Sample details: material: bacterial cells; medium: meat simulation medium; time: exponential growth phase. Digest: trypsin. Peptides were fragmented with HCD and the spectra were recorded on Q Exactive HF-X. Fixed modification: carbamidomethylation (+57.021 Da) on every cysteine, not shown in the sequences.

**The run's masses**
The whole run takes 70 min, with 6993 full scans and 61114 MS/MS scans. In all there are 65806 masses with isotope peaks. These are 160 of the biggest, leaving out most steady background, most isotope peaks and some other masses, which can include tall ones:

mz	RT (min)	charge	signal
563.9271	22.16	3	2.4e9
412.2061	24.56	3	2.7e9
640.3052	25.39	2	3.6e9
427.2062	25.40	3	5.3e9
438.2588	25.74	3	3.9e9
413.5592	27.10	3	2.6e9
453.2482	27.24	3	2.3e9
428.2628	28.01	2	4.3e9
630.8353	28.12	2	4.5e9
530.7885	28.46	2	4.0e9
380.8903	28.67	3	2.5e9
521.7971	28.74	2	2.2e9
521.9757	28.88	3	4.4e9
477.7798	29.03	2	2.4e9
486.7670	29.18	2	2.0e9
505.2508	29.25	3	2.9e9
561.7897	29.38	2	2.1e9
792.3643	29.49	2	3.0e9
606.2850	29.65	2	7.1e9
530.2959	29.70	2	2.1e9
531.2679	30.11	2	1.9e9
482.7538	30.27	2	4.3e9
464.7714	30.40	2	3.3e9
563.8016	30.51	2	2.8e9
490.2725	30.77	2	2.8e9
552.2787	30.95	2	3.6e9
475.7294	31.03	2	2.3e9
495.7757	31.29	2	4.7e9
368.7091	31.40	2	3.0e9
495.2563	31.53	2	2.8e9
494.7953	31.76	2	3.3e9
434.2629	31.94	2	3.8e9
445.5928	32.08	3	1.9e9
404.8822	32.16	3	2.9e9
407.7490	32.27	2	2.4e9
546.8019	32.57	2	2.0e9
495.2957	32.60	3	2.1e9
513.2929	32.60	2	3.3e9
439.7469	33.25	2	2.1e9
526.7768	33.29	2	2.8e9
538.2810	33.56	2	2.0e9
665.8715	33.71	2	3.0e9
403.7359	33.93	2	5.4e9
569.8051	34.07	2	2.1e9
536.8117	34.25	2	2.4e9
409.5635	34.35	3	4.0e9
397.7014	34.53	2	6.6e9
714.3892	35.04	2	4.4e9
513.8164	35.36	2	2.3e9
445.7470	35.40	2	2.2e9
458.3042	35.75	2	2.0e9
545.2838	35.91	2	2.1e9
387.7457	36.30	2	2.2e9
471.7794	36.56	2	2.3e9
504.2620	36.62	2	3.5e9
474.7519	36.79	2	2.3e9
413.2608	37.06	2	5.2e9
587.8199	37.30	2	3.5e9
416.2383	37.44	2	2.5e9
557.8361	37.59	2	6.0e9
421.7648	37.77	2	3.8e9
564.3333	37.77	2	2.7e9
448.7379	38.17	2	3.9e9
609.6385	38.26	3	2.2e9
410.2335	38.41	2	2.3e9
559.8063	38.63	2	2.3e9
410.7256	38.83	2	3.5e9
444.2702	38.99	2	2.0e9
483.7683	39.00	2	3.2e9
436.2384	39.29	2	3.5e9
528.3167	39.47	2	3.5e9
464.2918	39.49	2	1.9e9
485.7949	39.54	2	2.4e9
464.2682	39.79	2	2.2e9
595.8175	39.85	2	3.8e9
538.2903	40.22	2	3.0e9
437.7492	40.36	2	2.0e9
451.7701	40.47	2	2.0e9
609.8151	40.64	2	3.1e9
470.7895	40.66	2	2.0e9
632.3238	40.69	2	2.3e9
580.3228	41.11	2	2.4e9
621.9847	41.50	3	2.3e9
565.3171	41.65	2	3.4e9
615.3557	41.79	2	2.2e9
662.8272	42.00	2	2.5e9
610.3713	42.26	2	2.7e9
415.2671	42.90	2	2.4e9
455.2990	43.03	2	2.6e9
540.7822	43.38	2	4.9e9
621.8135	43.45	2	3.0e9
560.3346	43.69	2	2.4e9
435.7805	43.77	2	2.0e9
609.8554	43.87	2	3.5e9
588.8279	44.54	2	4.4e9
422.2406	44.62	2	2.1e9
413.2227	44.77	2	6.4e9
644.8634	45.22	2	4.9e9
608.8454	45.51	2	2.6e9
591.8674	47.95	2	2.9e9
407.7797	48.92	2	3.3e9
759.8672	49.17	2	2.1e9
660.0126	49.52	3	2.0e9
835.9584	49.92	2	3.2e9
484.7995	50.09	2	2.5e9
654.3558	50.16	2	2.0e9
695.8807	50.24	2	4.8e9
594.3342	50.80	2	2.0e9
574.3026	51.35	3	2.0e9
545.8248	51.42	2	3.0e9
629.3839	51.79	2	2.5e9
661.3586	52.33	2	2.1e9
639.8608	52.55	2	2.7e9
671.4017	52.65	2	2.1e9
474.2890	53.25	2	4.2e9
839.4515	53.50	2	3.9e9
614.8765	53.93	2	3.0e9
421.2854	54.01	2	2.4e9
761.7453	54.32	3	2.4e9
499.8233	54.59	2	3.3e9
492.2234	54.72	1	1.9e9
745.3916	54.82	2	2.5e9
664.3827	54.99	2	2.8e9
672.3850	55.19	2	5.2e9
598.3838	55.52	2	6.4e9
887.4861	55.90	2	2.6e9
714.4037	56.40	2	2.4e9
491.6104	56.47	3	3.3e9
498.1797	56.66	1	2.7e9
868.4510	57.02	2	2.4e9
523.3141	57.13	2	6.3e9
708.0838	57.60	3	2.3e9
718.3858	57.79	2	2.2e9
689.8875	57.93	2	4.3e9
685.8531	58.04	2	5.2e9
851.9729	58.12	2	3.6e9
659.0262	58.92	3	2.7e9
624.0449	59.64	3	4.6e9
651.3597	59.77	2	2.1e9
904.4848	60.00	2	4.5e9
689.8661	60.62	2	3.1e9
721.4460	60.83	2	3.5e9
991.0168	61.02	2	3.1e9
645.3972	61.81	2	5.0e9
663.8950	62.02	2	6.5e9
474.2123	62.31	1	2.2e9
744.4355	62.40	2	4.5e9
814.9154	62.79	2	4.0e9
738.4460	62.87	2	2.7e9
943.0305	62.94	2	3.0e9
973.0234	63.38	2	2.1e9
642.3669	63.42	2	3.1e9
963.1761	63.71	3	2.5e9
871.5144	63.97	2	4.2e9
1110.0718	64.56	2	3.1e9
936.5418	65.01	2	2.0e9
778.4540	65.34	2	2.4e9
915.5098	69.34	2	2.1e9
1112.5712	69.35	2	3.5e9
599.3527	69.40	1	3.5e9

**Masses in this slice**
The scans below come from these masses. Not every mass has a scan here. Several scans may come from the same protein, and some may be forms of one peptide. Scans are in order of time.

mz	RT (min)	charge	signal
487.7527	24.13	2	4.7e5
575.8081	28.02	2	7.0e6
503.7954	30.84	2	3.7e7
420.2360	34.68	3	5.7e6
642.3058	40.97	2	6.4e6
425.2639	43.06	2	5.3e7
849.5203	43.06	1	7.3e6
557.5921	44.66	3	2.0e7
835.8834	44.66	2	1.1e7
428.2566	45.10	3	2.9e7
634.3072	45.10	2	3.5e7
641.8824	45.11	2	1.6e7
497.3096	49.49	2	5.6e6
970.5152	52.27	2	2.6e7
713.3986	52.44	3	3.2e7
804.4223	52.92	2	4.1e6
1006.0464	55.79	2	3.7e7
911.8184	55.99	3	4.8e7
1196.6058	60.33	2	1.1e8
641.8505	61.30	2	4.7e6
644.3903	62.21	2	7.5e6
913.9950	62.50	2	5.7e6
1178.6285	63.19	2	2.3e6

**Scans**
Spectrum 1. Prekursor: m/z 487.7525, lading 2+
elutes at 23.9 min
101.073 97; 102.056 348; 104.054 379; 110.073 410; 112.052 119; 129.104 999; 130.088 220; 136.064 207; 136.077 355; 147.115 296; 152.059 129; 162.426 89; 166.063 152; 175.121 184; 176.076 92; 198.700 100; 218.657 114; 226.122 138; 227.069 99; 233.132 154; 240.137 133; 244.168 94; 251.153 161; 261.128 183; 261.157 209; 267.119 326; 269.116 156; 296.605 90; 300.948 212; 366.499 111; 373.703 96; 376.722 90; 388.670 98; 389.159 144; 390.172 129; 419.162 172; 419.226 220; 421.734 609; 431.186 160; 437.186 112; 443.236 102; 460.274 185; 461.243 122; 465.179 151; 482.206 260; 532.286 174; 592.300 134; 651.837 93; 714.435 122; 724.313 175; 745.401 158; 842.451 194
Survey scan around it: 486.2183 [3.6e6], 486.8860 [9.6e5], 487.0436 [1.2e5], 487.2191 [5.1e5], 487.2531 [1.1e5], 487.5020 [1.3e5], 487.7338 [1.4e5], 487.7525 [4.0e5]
Top candidate: none found

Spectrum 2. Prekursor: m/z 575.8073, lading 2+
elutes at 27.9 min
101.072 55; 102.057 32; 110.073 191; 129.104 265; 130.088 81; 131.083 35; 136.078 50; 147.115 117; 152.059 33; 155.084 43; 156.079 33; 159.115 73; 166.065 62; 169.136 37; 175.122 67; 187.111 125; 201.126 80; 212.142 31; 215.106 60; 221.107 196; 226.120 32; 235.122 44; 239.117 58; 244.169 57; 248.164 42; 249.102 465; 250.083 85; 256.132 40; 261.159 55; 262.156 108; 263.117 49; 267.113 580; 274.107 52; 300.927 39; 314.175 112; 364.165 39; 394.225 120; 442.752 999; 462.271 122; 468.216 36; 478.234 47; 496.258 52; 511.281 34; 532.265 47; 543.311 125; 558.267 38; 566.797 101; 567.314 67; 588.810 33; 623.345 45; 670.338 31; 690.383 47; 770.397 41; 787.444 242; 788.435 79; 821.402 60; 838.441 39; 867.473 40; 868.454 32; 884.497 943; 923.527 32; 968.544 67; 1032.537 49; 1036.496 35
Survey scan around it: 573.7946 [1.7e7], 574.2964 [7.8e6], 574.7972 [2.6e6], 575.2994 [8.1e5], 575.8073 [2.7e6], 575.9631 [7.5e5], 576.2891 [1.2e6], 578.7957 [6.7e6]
Top candidate: EHPPLVSESR [0.99]
From: ABC transporter permease (CKN69_11395, A0A2R8A0Z6)
Fragment annotation: y1 at 175.122 | y2 at 262.156 | y4 at 478.234 | y6 at 690.383 | y7 at 787.444 | y7++ at 394.225 | y8 at 884.497 | y8++ at 442.752 | y9++ at 511.281 | b2 at 267.113 | b3 at 364.165 | y8-NH3 at 867.473 | b2-H2O at 249.102 | a1 at 102.057 | a2 at 239.117 | prec-H2O++ at 566.797 | int. VS-CO at 159.115 | int. VS at 187.111 | int. HP at 235.122 | int. PPLVSE at 623.345 | imm H at 110.073

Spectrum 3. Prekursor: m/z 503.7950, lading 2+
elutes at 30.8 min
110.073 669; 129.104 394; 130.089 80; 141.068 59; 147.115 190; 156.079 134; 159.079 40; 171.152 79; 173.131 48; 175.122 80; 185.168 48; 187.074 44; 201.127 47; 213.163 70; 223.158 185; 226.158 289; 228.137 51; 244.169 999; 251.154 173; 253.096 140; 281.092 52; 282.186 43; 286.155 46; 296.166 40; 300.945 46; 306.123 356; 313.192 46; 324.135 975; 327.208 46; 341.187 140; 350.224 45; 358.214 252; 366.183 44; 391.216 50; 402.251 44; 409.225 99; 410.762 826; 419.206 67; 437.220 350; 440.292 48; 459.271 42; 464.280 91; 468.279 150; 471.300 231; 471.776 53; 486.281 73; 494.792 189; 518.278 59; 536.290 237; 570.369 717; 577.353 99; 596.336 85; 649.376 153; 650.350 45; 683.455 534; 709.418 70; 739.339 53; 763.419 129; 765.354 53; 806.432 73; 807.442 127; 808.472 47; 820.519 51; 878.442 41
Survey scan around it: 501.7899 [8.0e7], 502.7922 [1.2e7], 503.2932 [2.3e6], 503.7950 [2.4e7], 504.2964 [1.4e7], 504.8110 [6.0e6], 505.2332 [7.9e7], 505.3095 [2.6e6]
Top candidate: ADHIVLNPK [0.99]
From: ABC transporter permease (CKN69_11395, A0A2R8A0Z6)
Fragment annotation: y1 at 147.115 | y2 at 244.169 | y3 at 358.214 | y4 at 471.300 | y5 at 570.369 | y6 at 683.455 | y7 at 820.519 | y7++ at 410.762 | y8++ at 468.279 | b2 at 187.074 | b3 at 324.135 | b4 at 437.220 | b5 at 536.290 | b6 at 649.376 | b7 at 763.419 | y1-H2O at 129.104 | y1-NH3 at 130.089 | y2-H2O at 226.158 | y3-NH3 at 341.187 | y7-NH3++ at 402.251 | y8-H2O++ at 459.271 | b3-H2O at 306.123 | b4-H2O at 419.206 | b5-H2O at 518.278 | a2 at 159.079 | a4 at 409.225 | prec-H2O++ at 494.792 | int. IV-CO at 185.168 | int. IV at 213.163 | int. HI-CO at 223.158 | int. LN at 228.137 | int. HI at 251.154 | int. DH at 253.096 | int. VLN at 327.208 | int. HIV at 350.224 | int. DHI at 366.183 | int. IVLN at 440.292 | imm H at 110.073

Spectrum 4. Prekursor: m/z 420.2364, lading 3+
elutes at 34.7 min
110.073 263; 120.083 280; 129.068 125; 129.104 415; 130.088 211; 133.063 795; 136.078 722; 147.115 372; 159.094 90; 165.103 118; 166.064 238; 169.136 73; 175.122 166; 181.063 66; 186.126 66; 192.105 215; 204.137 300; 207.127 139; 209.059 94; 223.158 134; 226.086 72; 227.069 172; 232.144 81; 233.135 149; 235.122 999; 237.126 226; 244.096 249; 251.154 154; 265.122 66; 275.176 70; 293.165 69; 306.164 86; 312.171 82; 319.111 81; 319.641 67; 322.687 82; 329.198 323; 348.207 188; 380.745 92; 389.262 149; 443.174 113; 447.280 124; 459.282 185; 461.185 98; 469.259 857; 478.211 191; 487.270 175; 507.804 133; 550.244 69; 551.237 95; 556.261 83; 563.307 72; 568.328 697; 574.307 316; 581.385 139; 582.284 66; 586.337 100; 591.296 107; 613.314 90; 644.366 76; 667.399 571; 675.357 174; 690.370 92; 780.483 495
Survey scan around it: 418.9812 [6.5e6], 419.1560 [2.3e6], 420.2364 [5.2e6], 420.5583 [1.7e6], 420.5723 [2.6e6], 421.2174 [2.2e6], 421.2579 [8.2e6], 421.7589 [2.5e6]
Top candidate: unassigned

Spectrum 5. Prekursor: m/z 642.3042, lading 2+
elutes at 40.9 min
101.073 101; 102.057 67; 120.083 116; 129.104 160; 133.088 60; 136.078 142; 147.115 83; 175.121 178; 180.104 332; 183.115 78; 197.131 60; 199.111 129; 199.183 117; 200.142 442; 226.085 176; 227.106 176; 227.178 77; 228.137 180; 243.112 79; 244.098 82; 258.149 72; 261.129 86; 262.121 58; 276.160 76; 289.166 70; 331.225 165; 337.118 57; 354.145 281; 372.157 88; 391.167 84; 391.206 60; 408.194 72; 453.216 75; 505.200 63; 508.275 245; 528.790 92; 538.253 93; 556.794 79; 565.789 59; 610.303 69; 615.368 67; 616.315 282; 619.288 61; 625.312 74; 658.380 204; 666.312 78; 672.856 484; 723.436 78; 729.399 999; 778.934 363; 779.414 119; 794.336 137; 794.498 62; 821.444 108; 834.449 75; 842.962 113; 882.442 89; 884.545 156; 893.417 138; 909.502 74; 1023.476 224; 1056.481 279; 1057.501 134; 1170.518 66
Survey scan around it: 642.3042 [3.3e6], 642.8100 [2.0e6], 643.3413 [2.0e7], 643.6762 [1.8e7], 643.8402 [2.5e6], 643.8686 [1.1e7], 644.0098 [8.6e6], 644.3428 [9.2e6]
Top candidate: IM(+15.99)DEIQFDEK [0.90]
From: ABC transporter permease (CKN69_11395, A0A2R8A0Z6)
Fragment annotation: y1 at 147.115 | y2 at 276.160 | y4 at 538.253 | y5 at 666.312 | y6 at 779.414 | y8 at 1023.476 | y9 at 1170.518 | b2 at 261.129 | b4 at 505.200 | b7 at 893.417 | y1-H2O at 129.104 | y2-H2O at 258.149 | b2-CH4SO at 197.131 | b2-H2O at 243.112 | prec-CH4SO++ at 610.303 | imm Q at 101.073 | imm E at 102.057 | imm F at 120.083

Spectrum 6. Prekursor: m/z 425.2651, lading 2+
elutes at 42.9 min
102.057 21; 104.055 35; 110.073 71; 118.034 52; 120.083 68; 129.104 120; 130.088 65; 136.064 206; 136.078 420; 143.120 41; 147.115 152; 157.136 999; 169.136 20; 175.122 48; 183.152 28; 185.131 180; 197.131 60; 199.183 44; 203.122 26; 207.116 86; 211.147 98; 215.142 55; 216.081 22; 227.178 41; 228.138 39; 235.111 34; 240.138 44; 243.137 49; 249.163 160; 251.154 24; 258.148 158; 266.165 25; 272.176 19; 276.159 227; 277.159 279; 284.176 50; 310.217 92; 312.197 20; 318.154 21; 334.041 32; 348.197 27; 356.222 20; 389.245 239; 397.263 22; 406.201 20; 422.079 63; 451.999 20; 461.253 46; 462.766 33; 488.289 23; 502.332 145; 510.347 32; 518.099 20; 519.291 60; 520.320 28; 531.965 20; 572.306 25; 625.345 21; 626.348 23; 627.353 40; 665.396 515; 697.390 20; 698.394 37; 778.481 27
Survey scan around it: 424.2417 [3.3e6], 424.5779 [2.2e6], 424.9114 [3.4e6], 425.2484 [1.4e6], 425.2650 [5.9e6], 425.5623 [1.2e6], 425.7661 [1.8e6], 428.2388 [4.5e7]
Top candidate: AIYLIEK [0.99]
From: ABC transporter permease (CKN69_11395, A0A2R8A0Z6)
Fragment annotation: y1 at 147.115 | y2 at 276.159 | y3 at 389.245 | y4 at 502.332 | y5 at 665.396 | y6 at 778.481 | b2 at 185.131 | b3 at 348.197 | y1-H2O at 129.104 | y1-NH3 at 130.088 | y2-H2O at 258.148 | a2 at 157.136 | int. LI-CO at 199.183 | int. IE-CO at 215.142 | int. LI at 227.178 | int. IE at 243.137 | int. IY-CO at 249.163 | int. IY at 277.159 | int. LIE at 356.222 | int. YLIE at 519.291 | imm E at 102.057 | imm Y at 136.078

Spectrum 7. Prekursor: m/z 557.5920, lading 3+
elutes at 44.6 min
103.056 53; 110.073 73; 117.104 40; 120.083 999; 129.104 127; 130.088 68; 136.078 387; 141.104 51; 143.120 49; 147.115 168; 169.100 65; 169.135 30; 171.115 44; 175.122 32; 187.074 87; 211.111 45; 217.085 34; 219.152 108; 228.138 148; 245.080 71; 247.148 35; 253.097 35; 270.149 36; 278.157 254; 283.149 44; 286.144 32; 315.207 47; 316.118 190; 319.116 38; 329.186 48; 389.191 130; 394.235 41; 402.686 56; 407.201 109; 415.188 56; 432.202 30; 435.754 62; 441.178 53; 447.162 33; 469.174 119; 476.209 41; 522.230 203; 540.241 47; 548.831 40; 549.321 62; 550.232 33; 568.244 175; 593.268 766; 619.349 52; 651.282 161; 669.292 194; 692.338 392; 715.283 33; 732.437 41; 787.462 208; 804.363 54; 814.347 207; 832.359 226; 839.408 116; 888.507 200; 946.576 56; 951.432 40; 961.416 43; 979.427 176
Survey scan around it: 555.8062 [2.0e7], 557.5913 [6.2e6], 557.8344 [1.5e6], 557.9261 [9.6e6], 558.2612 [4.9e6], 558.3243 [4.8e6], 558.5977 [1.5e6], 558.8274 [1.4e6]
Top candidate: TDDHVTYFVADEMK [0.99]
From: ABC transporter permease (CKN69_11395, A0A2R8A0Z6)
Fragment annotation: y1 at 147.115 | y2 at 278.157 | y3 at 407.201 | y4 at 522.230 | y5 at 593.268 | y6 at 692.338 | y7 at 839.408 | b2 at 217.085 | b4 at 469.174 | b5 at 568.244 | b6 at 669.292 | b7 at 832.359 | b8 at 979.427 | y1-H2O at 129.104 | y1-NH3 at 130.088 | y3-H2O at 389.191 | b5-H2O at 550.232 | b6-H2O at 651.282 | b7-H2O at 814.347 | b8-H2O at 961.416 | a4 at 441.178 | a7 at 804.363 | a8 at 951.432 | int. VA-CO at 143.120 | int. VA at 171.115 | int. AD at 187.074 | int. FV-CO at 219.152 | int. DE at 245.080 | int. FV at 247.148 | int. DH at 253.097 | int. VAD at 286.144 | int. ADE at 316.118 | int. VADE at 415.188 | int. ADEM at 447.162 | imm H at 110.073 | imm F at 120.083 | imm Y at 136.078

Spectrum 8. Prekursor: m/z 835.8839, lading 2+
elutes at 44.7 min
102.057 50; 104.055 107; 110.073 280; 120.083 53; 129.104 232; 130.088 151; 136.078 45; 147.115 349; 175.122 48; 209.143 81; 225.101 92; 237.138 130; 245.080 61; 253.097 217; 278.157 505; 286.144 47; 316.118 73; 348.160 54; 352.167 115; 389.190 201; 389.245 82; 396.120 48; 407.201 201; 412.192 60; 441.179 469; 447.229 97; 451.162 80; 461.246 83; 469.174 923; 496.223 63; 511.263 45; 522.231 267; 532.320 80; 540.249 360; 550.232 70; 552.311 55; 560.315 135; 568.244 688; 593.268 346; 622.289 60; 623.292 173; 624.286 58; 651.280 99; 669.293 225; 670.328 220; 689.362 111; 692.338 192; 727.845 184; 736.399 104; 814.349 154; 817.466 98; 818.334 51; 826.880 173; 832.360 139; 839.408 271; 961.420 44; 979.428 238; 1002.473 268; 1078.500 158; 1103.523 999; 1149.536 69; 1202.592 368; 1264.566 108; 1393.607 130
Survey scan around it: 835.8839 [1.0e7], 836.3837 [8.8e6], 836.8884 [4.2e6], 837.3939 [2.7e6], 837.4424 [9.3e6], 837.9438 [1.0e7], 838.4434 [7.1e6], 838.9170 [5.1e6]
The same neutral mass as scan 7, at another charge and at about the same time. Recurring here: scan 7's b8, y1, y2, y3, y4, y5, y6 and y7.
Top candidate: TDDHVTYFVADEMK [0.99]
From: ABC transporter permease (CKN69_11395, A0A2R8A0Z6)
Fragment annotation: y1 at 147.115 | y2 at 278.157 | y3 at 407.201 | y4 at 522.231 | y5 at 593.268 | y6 at 692.338 | y7 at 839.408 | y8 at 1002.473 | y9 at 1103.523 | y10 at 1202.592 | y11++ at 670.328 | y12++ at 727.845 | b4 at 469.174 | b5 at 568.244 | b6 at 669.293 | b7 at 832.360 | b8 at 979.428 | b9 at 1078.500 | b10 at 1149.536 | b11 at 1264.566 | b12 at 1393.607 | y1-H2O at 129.104 | y1-NH3 at 130.088 | y3-H2O at 389.190 | b4-H2O at 451.162 | b5-H2O at 550.232 | b6-H2O at 651.280 | b7-H2O at 814.349 | b8-H2O at 961.420 | a4 at 441.179 | a5 at 540.249 | prec-H2O++ at 826.880 | int. HV-CO at 209.143 | int. DH-CO at 225.101 | int. HV at 237.138 | int. DE at 245.080 | int. DH at 253.097 | int. VAD at 286.144 | int. ADE at 316.118 | int. DHV at 352.167 | int. TYF at 412.192 | int. VTYF at 511.263 | imm E at 102.057 | imm M at 104.055 | imm H at 110.073 | imm F at 120.083 | imm Y at 136.078

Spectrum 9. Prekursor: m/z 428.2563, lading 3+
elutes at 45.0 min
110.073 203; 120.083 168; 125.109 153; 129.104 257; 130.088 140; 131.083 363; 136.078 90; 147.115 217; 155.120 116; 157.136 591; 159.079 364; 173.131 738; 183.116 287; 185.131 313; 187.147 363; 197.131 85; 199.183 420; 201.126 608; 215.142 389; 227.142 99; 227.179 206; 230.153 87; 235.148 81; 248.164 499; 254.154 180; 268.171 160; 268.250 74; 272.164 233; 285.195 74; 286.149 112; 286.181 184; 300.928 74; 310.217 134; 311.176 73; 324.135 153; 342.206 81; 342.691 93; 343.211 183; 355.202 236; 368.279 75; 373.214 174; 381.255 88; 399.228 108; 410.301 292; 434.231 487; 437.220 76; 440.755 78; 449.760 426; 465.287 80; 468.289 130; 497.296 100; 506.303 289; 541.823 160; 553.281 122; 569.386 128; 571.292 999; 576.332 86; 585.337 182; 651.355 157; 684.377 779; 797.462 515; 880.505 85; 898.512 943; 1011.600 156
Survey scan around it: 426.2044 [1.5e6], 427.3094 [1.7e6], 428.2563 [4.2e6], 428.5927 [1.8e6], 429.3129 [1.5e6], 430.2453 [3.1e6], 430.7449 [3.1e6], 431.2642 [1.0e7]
Top candidate: LSALTLIHGETK [0.99]
From: ABC transporter permease (CKN69_11395, A0A2R8A0Z6)
Fragment annotation: y1 at 147.115 | y2 at 248.164 | y4 at 434.231 | y5 at 571.292 | y5++ at 286.149 | y6 at 684.377 | y6++ at 342.691 | y7 at 797.462 | y8 at 898.512 | y8++ at 449.760 | y9 at 1011.600 | y9++ at 506.303 | y10++ at 541.823 | y11++ at 585.337 | b2 at 201.126 | b3 at 272.164 | y1-H2O at 129.104 | y1-NH3 at 130.088 | y2-H2O at 230.153 | y5-H2O at 553.281 | y8-H2O at 880.505 | y8-H2O++ at 440.755 | y9-H2O++ at 497.296 | y11-H2O++ at 576.332 | b2-H2O at 183.116 | b3-H2O at 254.154 | b5-H2O at 468.289 | a2 at 173.131 | int. SA-CO at 131.083 | int. AL-CO at 157.136 | int. SA at 159.079 | int. AL at 185.131 | int. LT-CO at 187.147 | int. LT-H2O at 197.131 | int. LI-CO at 199.183 | int. LT at 215.142 | int. LI at 227.179 | int. ALT-H2O at 268.171 | int. ALT at 286.181 | int. HGE at 324.135 | int. SALT at 373.214 | int. IHGE at 437.220 | int. TLIH at 465.287 | imm H at 110.073

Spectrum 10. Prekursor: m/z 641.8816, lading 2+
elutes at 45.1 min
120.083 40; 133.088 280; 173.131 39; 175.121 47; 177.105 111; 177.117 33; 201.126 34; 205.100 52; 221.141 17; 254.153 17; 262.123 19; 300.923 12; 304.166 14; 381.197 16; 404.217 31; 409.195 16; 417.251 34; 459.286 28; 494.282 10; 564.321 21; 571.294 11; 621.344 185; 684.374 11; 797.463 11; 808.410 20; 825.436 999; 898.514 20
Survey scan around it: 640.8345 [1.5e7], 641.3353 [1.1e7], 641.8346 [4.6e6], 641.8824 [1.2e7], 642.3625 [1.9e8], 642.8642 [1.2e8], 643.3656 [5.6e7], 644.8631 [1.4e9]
Same neutral mass as scan 9, in a different charge state and at about the same time. Shared peaks include that scan's b2, y5, y6, y7 and y8.
Top candidate: LSALTLIHGETK [0.90]
From: ABC transporter permease (CKN69_11395, A0A2R8A0Z6)
Fragment annotation: y5 at 571.294 | y6 at 684.374 | y7 at 797.463 | y8 at 898.514 | b2 at 201.126 | b3-H2O at 254.153 | a2 at 173.131

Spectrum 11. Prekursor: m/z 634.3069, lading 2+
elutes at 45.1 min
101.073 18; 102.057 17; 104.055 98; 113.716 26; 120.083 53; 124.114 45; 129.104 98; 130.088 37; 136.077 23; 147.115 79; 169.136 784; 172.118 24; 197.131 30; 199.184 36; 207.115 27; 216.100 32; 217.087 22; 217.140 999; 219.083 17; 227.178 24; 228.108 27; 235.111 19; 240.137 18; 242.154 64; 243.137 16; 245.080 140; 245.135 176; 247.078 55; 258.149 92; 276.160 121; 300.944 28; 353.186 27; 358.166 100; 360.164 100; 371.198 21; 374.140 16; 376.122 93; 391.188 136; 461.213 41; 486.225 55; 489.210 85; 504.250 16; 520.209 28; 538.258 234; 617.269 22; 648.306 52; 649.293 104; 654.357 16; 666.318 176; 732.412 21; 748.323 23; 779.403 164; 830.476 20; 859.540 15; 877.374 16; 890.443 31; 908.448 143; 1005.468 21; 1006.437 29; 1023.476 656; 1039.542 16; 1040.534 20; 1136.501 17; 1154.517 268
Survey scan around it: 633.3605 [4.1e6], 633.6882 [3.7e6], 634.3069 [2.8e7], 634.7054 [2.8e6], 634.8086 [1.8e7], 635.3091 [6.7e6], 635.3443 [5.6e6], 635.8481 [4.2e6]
Compared with scan 5, the neutral mass is about 15.99 Da lighter. Shared peaks include scan 5's y1, y2, y4, y5, y6 and y8. Moved by the same mass: scan 5's b2 to 245.135, b4 to 489.210, y9 to 1154.517.
Top candidate: IMDEIQFDEK [0.99]
From: ABC transporter permease (CKN69_11395, A0A2R8A0Z6)
Fragment annotation: y1 at 147.115 | y2 at 276.160 | y3 at 391.188 | y4 at 538.258 | y5 at 666.318 | y6 at 779.403 | y7 at 908.448 | y8 at 1023.476 | y9 at 1154.517 | b2 at 245.135 | b3 at 360.164 | b4 at 489.210 | y1-H2O at 129.104 | y1-NH3 at 130.088 | y2-H2O at 258.149 | y5-H2O at 648.306 | y5-NH3 at 649.293 | y7-H2O at 890.443 | y8-H2O at 1005.468 | y9-H2O at 1136.501 | a2 at 217.140 | a4 at 461.213 | int. DE-CO at 217.087 | int. MD-CO at 219.083 | int. IQ at 242.154 | int. EI at 243.137 | int. DE at 245.080 | int. MD at 247.078 | int. EIQ-H2O at 353.186 | int. DEI at 358.166 | int. EIQ at 371.198 | int. MDE at 376.122 | int. DEIQ at 486.225 | int. IQFD at 504.250 | int. QFDE at 520.209 | imm Q at 101.073 | imm E at 102.057 | imm M at 104.055 | imm F at 120.083

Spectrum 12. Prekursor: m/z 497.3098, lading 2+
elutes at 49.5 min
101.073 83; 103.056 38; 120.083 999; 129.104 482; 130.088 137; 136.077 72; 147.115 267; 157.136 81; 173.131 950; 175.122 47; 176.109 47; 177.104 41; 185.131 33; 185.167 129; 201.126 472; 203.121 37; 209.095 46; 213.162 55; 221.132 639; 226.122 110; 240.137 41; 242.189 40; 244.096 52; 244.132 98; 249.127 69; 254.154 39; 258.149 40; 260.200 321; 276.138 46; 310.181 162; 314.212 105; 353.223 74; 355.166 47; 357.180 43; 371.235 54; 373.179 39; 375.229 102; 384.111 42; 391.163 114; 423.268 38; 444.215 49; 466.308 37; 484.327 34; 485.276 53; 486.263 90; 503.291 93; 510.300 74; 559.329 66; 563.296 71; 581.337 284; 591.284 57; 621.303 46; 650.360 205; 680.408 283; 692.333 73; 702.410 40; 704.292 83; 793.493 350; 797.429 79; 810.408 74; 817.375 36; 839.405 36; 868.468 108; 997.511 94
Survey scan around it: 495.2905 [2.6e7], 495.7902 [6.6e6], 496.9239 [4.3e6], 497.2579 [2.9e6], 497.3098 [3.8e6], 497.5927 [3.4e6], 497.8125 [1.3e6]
Top candidate: SLLVASIYK [0.99]
From: ABC transporter permease (CKN69_11395, A0A2R8A0Z6)
Fragment annotation: y1 at 147.115 | y2 at 310.181 | y3 at 423.268 | y4 at 510.300 | y5 at 581.337 | y6 at 680.408 | y7 at 793.493 | b2 at 201.126 | b3 at 314.212 | y1-H2O at 129.104 | y1-NH3 at 130.088 | b5-H2O at 466.308 | a2 at 173.131 | int. VAS-H2O at 240.137 | int. VAS at 258.149 | int. LVAS at 371.235 | imm Y at 136.077
Probable co-eluting peptide: TFDKEAFFQDLK (3+, m/z 496.92): b2 at 249.127 | y2 at 260.200 | y3 at 375.229 | y4 at 503.291 | y5 at 650.360 | b6 at 692.333 | y6 at 797.429 | b7 at 839.405 | y7 at 868.468 | y8 at 997.511

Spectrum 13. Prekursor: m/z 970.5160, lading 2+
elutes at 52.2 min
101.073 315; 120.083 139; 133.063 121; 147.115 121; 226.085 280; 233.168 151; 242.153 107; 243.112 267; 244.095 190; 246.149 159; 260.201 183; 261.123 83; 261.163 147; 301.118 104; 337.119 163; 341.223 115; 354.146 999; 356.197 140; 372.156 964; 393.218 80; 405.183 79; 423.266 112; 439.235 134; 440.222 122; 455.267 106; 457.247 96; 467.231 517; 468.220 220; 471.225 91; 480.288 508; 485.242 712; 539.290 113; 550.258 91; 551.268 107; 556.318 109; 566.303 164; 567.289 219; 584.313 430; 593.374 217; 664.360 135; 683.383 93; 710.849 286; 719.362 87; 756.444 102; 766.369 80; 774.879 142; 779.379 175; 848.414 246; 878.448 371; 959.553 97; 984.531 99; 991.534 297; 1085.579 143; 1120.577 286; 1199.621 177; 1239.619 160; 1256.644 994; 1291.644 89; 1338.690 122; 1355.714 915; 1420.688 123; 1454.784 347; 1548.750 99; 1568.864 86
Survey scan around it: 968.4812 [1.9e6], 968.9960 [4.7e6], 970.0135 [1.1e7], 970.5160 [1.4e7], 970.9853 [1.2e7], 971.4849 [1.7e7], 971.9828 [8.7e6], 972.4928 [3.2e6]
Top candidate: ENQLVVGNTNNYIGYLK picked at isotope +1 [0.99]
From: ABC transporter permease (CKN69_11395, A0A2R8A0Z6)
Fragment annotation: y1 at 147.115 | y2 at 260.201 | y3 at 423.266 | y4 at 480.288 | y5 at 593.374 | y6 at 756.444 | y8 at 984.531 | y9 at 1085.579 | y10 at 1199.621 | y11 at 1256.644 | y12 at 1355.714 | y13 at 1454.784 | b2 at 244.095 | b3 at 372.156 | b4 at 485.242 | b5 at 584.313 | b6 at 683.383 | y11-NH3 at 1239.619 | y12-NH3 at 1338.690 | b2-H2O at 226.085 | b3-H2O at 354.146 | b4-H2O at 467.231 | b4-NH3 at 468.220 | b5-H2O at 566.303 | b5-NH3 at 567.289 | a4 at 457.247 | a5 at 556.318 | int. QL at 242.153 | int. NQ at 243.112 | int. QLV at 341.223 | int. NQL at 356.197 | int. NQLV at 455.267 | imm Q at 101.073

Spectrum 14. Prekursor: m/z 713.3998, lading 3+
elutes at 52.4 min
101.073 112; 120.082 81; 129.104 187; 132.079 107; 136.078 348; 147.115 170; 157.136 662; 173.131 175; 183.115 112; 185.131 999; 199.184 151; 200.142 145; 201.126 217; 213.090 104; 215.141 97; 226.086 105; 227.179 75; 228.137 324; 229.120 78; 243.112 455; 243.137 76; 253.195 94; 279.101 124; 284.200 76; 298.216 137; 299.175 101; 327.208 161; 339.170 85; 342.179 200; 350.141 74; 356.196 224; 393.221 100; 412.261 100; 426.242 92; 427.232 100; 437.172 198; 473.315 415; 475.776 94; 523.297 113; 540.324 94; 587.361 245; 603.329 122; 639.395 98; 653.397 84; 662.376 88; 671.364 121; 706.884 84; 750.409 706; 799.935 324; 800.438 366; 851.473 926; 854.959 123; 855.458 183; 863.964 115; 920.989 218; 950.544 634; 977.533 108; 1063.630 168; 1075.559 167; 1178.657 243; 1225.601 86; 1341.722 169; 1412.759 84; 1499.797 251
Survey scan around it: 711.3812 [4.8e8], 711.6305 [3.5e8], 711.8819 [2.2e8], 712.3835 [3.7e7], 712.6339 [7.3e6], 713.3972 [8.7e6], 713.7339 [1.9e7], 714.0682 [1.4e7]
Top candidate: LALNQVSAYDIVTYNPTKK [0.99]
From: ABC transporter permease (CKN69_11395, A0A2R8A0Z6)
Fragment annotation: y1 at 147.115 | y4 at 473.315 | y5 at 587.361 | y7 at 851.473 | y7++ at 426.242 | y8 at 950.544 | y8++ at 475.776 | y9 at 1063.630 | y10 at 1178.657 | y11 at 1341.722 | y11++ at 671.364 | y12 at 1412.759 | y12++ at 706.884 | y13 at 1499.797 | y14++ at 799.935 | y15++ at 863.964 | y16++ at 920.989 | y17++ at 977.533 | b2 at 185.131 | b3 at 298.216 | b4 at 412.261 | b5 at 540.324 | b6 at 639.395 | b10 at 1075.559 | y1-H2O at 129.104 | y15-H2O++ at 854.959 | y15-NH3++ at 855.458 | b5-NH3 at 523.297 | a2 at 157.136 | int. VT-CO at 173.131 | int. VT-H2O at 183.115 | int. LN-CO at 200.142 | int. VT at 201.126 | int. LN at 228.137 | int. DI at 229.120 | int. NQ at 243.112 | int. YD at 279.101 | int. ALN at 299.175 | int. PTK at 327.208 | int. NQV at 342.179 | int. AYD at 350.141 | int. LNQ at 356.196 | int. SAYD at 437.172 | imm Q at 101.073 | imm Y at 136.078 | y14++ 13C at 800.438

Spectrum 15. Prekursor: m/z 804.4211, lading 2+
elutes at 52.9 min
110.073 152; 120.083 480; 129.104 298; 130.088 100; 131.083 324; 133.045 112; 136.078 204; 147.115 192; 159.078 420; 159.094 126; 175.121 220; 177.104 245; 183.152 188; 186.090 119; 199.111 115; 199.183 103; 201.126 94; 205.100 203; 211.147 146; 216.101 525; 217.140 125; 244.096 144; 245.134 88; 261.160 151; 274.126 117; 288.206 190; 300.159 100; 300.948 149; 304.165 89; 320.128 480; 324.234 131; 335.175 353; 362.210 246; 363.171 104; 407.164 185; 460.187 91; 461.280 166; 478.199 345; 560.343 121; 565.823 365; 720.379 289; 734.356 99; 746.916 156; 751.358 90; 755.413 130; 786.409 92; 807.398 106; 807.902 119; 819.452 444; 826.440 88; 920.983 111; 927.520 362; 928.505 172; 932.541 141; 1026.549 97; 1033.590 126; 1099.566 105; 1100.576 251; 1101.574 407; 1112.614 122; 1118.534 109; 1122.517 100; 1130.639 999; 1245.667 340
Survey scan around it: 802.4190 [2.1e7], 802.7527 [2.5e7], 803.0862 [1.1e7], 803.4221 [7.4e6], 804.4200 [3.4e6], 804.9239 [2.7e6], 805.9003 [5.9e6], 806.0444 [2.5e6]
Top candidate: SAGFDPTIVCVVTNK [0.99]
From: PTS system sucrose-specific EIIBCA component (MX635_09510, A0AAW8RG69)
Fragment annotation: y1 at 147.115 | y2 at 261.160 | y3 at 362.210 | y4 at 461.280 | y5 at 560.343 | y6 at 720.379 | y7 at 819.452 | y8 at 932.541 | y9 at 1033.590 | y10 at 1130.639 | y10++ at 565.823 | y11 at 1245.667 | b2 at 159.078 | b3 at 216.101 | b4 at 363.171 | b5 at 478.199 | y1-H2O at 129.104 | y1-NH3 at 130.088 | y10-H2O at 1112.614 | b5-H2O at 460.187 | a2 at 131.083 | a4 at 335.175 | int. GF-CO at 177.104 | int. PT at 199.111 | int. VT at 201.126 | int. GF at 205.100 | int. GFD at 320.128 | imm F at 120.083 | imm C(cam) at 133.045

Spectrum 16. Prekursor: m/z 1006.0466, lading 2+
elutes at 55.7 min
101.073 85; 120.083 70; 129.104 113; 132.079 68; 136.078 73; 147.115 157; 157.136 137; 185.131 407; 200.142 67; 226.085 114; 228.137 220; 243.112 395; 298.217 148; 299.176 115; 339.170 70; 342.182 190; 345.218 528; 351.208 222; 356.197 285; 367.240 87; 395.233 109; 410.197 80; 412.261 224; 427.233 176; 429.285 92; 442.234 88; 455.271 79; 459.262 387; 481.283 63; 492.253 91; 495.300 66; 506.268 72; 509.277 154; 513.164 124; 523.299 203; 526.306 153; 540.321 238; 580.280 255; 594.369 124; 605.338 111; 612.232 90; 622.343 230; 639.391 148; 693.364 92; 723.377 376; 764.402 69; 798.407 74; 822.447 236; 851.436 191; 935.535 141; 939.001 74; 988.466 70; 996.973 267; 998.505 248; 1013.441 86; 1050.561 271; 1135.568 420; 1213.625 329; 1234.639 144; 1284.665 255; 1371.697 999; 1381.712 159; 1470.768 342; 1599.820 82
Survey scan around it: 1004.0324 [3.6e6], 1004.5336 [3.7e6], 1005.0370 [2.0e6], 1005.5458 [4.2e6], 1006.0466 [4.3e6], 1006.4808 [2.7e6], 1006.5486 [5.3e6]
Top candidate: LALNQVSAYDIVTYNPTK picked at isotope +1 [0.99]
From: ABC transporter permease (CKN69_11395, A0A2R8A0Z6)
Fragment annotation: y1 at 147.115 | y3 at 345.218 | y4 at 459.262 | y6 at 723.377 | y7 at 822.447 | y8 at 935.535 | y9 at 1050.561 | y10 at 1213.625 | y11 at 1284.665 | y12 at 1371.697 | y13 at 1470.768 | b2 at 185.131 | b3 at 298.217 | b4 at 412.261 | b5 at 540.321 | b6 at 639.391 | y1-H2O at 129.104 | y4-NH3 at 442.234 | b4-NH3 at 395.233 | b5-NH3 at 523.299 | a2 at 157.136 | int. LN-CO at 200.142 | int. LN at 228.137 | int. NQ at 243.112 | int. ALN at 299.176 | int. NQV at 342.182 | int. LNQ at 356.197 | int. ALNQ at 427.233 | int. LNQV at 455.271 | imm Q at 101.073 | imm Y at 136.078

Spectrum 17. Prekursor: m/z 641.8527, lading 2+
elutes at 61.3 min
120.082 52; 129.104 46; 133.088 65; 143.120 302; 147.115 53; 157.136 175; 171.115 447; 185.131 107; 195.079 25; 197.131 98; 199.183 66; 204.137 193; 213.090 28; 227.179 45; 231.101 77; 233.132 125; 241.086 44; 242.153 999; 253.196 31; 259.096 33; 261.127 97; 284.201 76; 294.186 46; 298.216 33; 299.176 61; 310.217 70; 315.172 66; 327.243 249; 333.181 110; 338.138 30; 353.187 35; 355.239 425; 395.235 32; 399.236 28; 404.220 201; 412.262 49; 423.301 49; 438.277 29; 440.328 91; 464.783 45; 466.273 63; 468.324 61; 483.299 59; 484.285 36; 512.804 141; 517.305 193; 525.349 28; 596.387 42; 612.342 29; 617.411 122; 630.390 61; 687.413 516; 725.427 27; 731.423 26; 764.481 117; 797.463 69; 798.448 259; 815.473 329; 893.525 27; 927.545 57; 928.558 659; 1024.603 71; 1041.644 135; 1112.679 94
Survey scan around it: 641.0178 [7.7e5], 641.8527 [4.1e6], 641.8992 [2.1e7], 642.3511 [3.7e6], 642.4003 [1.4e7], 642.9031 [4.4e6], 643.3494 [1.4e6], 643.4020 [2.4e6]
Top candidate: EEPYFPLIFK [0.90]
From: Mga helix-turn-helix domain-containing protein (CKN69_03345, A0A7Z8G5L5)
Fragment annotation: y1 at 147.115 | y2 at 294.186 | y5 at 617.411 | y6 at 764.481 | y7 at 927.545 | y8 at 1024.603 | y8++ at 512.804 | b2 at 259.096 | y1-H2O at 129.104 | b2-H2O at 241.086 | b3-H2O at 338.138 | a2 at 231.101 | imm F at 120.082
Probable co-eluting peptide: GLAILQGILAEGK (2+, m/z 641.90): b2 at 171.115 | y2 at 204.137 | b3 at 242.153 | y3 at 333.181 | b4 at 355.239 | y4 at 404.220 | b5 at 468.324 | y5 at 517.305 | b6 at 596.387 | y6 at 630.390 | y7 at 687.413 | y8 at 815.473 | y9 at 928.558 | y10 at 1041.644 | y11 at 1112.679

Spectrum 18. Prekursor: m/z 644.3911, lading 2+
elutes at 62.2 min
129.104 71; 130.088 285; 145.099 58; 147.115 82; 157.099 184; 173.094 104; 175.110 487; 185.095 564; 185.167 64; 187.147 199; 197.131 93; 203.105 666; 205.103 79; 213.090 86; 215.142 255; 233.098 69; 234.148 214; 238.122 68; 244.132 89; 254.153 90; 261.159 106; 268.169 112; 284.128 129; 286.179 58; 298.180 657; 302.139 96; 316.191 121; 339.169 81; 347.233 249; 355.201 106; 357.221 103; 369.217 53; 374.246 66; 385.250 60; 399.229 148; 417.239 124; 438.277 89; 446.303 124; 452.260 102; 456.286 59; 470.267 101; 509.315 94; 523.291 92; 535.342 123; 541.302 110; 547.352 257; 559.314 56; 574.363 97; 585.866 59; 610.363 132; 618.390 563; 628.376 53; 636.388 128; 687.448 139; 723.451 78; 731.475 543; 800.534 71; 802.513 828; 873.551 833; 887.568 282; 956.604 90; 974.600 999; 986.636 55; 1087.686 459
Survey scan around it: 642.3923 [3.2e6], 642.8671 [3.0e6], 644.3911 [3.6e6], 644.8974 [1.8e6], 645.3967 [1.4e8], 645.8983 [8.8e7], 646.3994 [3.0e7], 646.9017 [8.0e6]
Top candidate: ETAVSILSLIGGK [0.99]
From: PTS system sucrose-specific EIIBCA component (MX635_09510, A0AAW8RG69)
Fragment annotation: y1 at 147.115 | y3 at 261.159 | y4 at 374.246 | y6 at 574.363 | y7 at 687.448 | y8 at 800.534 | y9 at 887.568 | y10 at 986.636 | b3 at 302.139 | y1-H2O at 129.104 | y1-NH3 at 130.088 | y3-NH3 at 244.132 | y4-NH3 at 357.221 | b2-H2O at 213.090 | b3-H2O at 284.128 | a2 at 203.105

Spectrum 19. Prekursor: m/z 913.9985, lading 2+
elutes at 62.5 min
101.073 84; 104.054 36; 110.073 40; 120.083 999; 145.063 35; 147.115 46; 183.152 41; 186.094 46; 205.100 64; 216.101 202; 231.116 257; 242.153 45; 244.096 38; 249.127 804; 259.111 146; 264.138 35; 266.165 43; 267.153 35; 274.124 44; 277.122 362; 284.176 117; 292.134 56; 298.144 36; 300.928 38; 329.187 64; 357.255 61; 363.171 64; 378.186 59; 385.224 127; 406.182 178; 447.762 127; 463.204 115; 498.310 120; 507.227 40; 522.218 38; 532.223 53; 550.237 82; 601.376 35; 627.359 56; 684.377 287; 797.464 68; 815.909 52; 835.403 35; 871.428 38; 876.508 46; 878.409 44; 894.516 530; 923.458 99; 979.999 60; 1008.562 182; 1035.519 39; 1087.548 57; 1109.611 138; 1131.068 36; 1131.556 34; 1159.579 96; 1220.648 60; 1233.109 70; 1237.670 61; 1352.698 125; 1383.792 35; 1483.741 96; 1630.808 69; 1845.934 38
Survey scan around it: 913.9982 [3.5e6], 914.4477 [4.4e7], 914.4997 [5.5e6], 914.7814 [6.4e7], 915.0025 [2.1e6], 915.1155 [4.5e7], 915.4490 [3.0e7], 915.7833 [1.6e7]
Top candidate: not identified

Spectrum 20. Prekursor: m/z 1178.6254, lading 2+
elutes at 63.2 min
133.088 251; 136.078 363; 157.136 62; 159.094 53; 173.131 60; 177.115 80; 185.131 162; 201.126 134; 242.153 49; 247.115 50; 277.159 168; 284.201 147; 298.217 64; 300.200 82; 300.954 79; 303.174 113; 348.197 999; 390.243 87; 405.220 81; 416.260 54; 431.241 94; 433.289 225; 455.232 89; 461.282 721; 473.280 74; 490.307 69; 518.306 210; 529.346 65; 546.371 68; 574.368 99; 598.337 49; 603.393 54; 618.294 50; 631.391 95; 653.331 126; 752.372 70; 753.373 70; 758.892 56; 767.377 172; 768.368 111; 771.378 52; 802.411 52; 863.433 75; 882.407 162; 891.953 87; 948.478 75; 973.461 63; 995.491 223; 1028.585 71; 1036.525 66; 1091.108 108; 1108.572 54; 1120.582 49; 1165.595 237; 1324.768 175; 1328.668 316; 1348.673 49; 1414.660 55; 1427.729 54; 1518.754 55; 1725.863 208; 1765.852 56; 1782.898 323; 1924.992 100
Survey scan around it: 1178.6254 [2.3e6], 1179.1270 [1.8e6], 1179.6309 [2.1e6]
Top candidate: ALYLIGPSNVYGILDNGSNTFK [0.99]
From: Mga helix-turn-helix domain-containing protein (CKN69_03345, A0A7Z8G5L5)
Fragment annotation: y6 at 653.331 | y7 at 767.377 | y8 at 882.407 | y9 at 995.491 | y10 at 1108.572 | y11 at 1165.595 | y12 at 1328.668 | y13 at 1427.729 | y14++ at 771.378 | y16 at 1725.863 | y16++ at 863.433 | y17 at 1782.898 | y17++ at 891.953 | y18++ at 948.478 | b2 at 185.131 | b3 at 348.197 | b4 at 461.282 | b5 at 574.368 | b6 at 631.391 | b10 at 1028.585 | y2-NH3 at 277.159 | y17-NH3 at 1765.852 | a2 at 157.136 | a4 at 433.289 | a5 at 546.371 | a6 at 603.393 | int. LIG at 284.201 | int. LYL at 390.243 | int. PSNVYG at 618.294 | imm Y at 136.078

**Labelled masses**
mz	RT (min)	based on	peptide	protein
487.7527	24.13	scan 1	unlabelled	-
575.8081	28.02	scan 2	EHPPLVSESR	ABC transporter permease (A0A2R8A0Z6)
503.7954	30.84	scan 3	ADHIVLNPK	ABC transporter permease (A0A2R8A0Z6)
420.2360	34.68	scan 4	unlabelled	-
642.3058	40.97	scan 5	IM(+15.99)DEIQFDEK	ABC transporter permease (A0A2R8A0Z6)
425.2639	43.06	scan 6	AIYLIEK	ABC transporter permease (A0A2R8A0Z6)
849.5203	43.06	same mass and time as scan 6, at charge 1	AIYLIEK	ABC transporter permease (A0A2R8A0Z6)
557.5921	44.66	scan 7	TDDHVTYFVADEMK	ABC transporter permease (A0A2R8A0Z6)
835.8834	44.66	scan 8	TDDHVTYFVADEMK	ABC transporter permease (A0A2R8A0Z6)
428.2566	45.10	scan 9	LSALTLIHGETK	ABC transporter permease (A0A2R8A0Z6)
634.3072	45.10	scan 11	IMDEIQFDEK	ABC transporter permease (A0A2R8A0Z6)
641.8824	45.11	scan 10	LSALTLIHGETK	ABC transporter permease (A0A2R8A0Z6)
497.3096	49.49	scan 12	SLLVASIYK	ABC transporter permease (A0A2R8A0Z6)
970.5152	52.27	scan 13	ENQLVVGNTNNYIGYLK picked at isotope +1	ABC transporter permease (A0A2R8A0Z6)
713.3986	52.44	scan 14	LALNQVSAYDIVTYNPTKK	ABC transporter permease (A0A2R8A0Z6)
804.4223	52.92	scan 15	SAGFDPTIVCVVTNK	PTS system sucrose-specific EIIBCA component (A0AAW8RG69)
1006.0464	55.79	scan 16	LALNQVSAYDIVTYNPTK picked at isotope +1	ABC transporter permease (A0A2R8A0Z6)
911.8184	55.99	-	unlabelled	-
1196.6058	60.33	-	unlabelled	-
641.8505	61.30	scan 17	EEPYFPLIFK	Mga helix-turn-helix domain-containing protein (A0A7Z8G5L5)
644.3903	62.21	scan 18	ETAVSILSLIGGK	PTS system sucrose-specific EIIBCA component (A0AAW8RG69)
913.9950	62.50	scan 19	unlabelled	-
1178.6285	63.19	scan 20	ALYLIGPSNVYGILDNGSNTFK	Mga helix-turn-helix domain-containing protein (A0A7Z8G5L5)

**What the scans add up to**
- Scans 2, 3, 5, 6, 7, 8, 9, 10, 11, 12, 13, 14 and 16: 10 peptides of ABC transporter permease (CKN69_11395, A0A2R8A0Z6). These scans cover residues 178-198, 311-329, 333-342, 349-372, 443-459, 463-469 and 540-548 of its 616 residues.
- Scans 15 and 18: 2 peptides of PTS system sucrose-specific EIIBCA component (MX635_09510, A0AAW8RG69). These scans cover residues 5-17 and 571-585 of its 612 residues.
- Scans 17 and 20: 2 peptides of Mga helix-turn-helix domain-containing protein (CKN69_03345, A0A7Z8G5L5). These scans cover residues 344-365 and 384-393 of its 502 residues.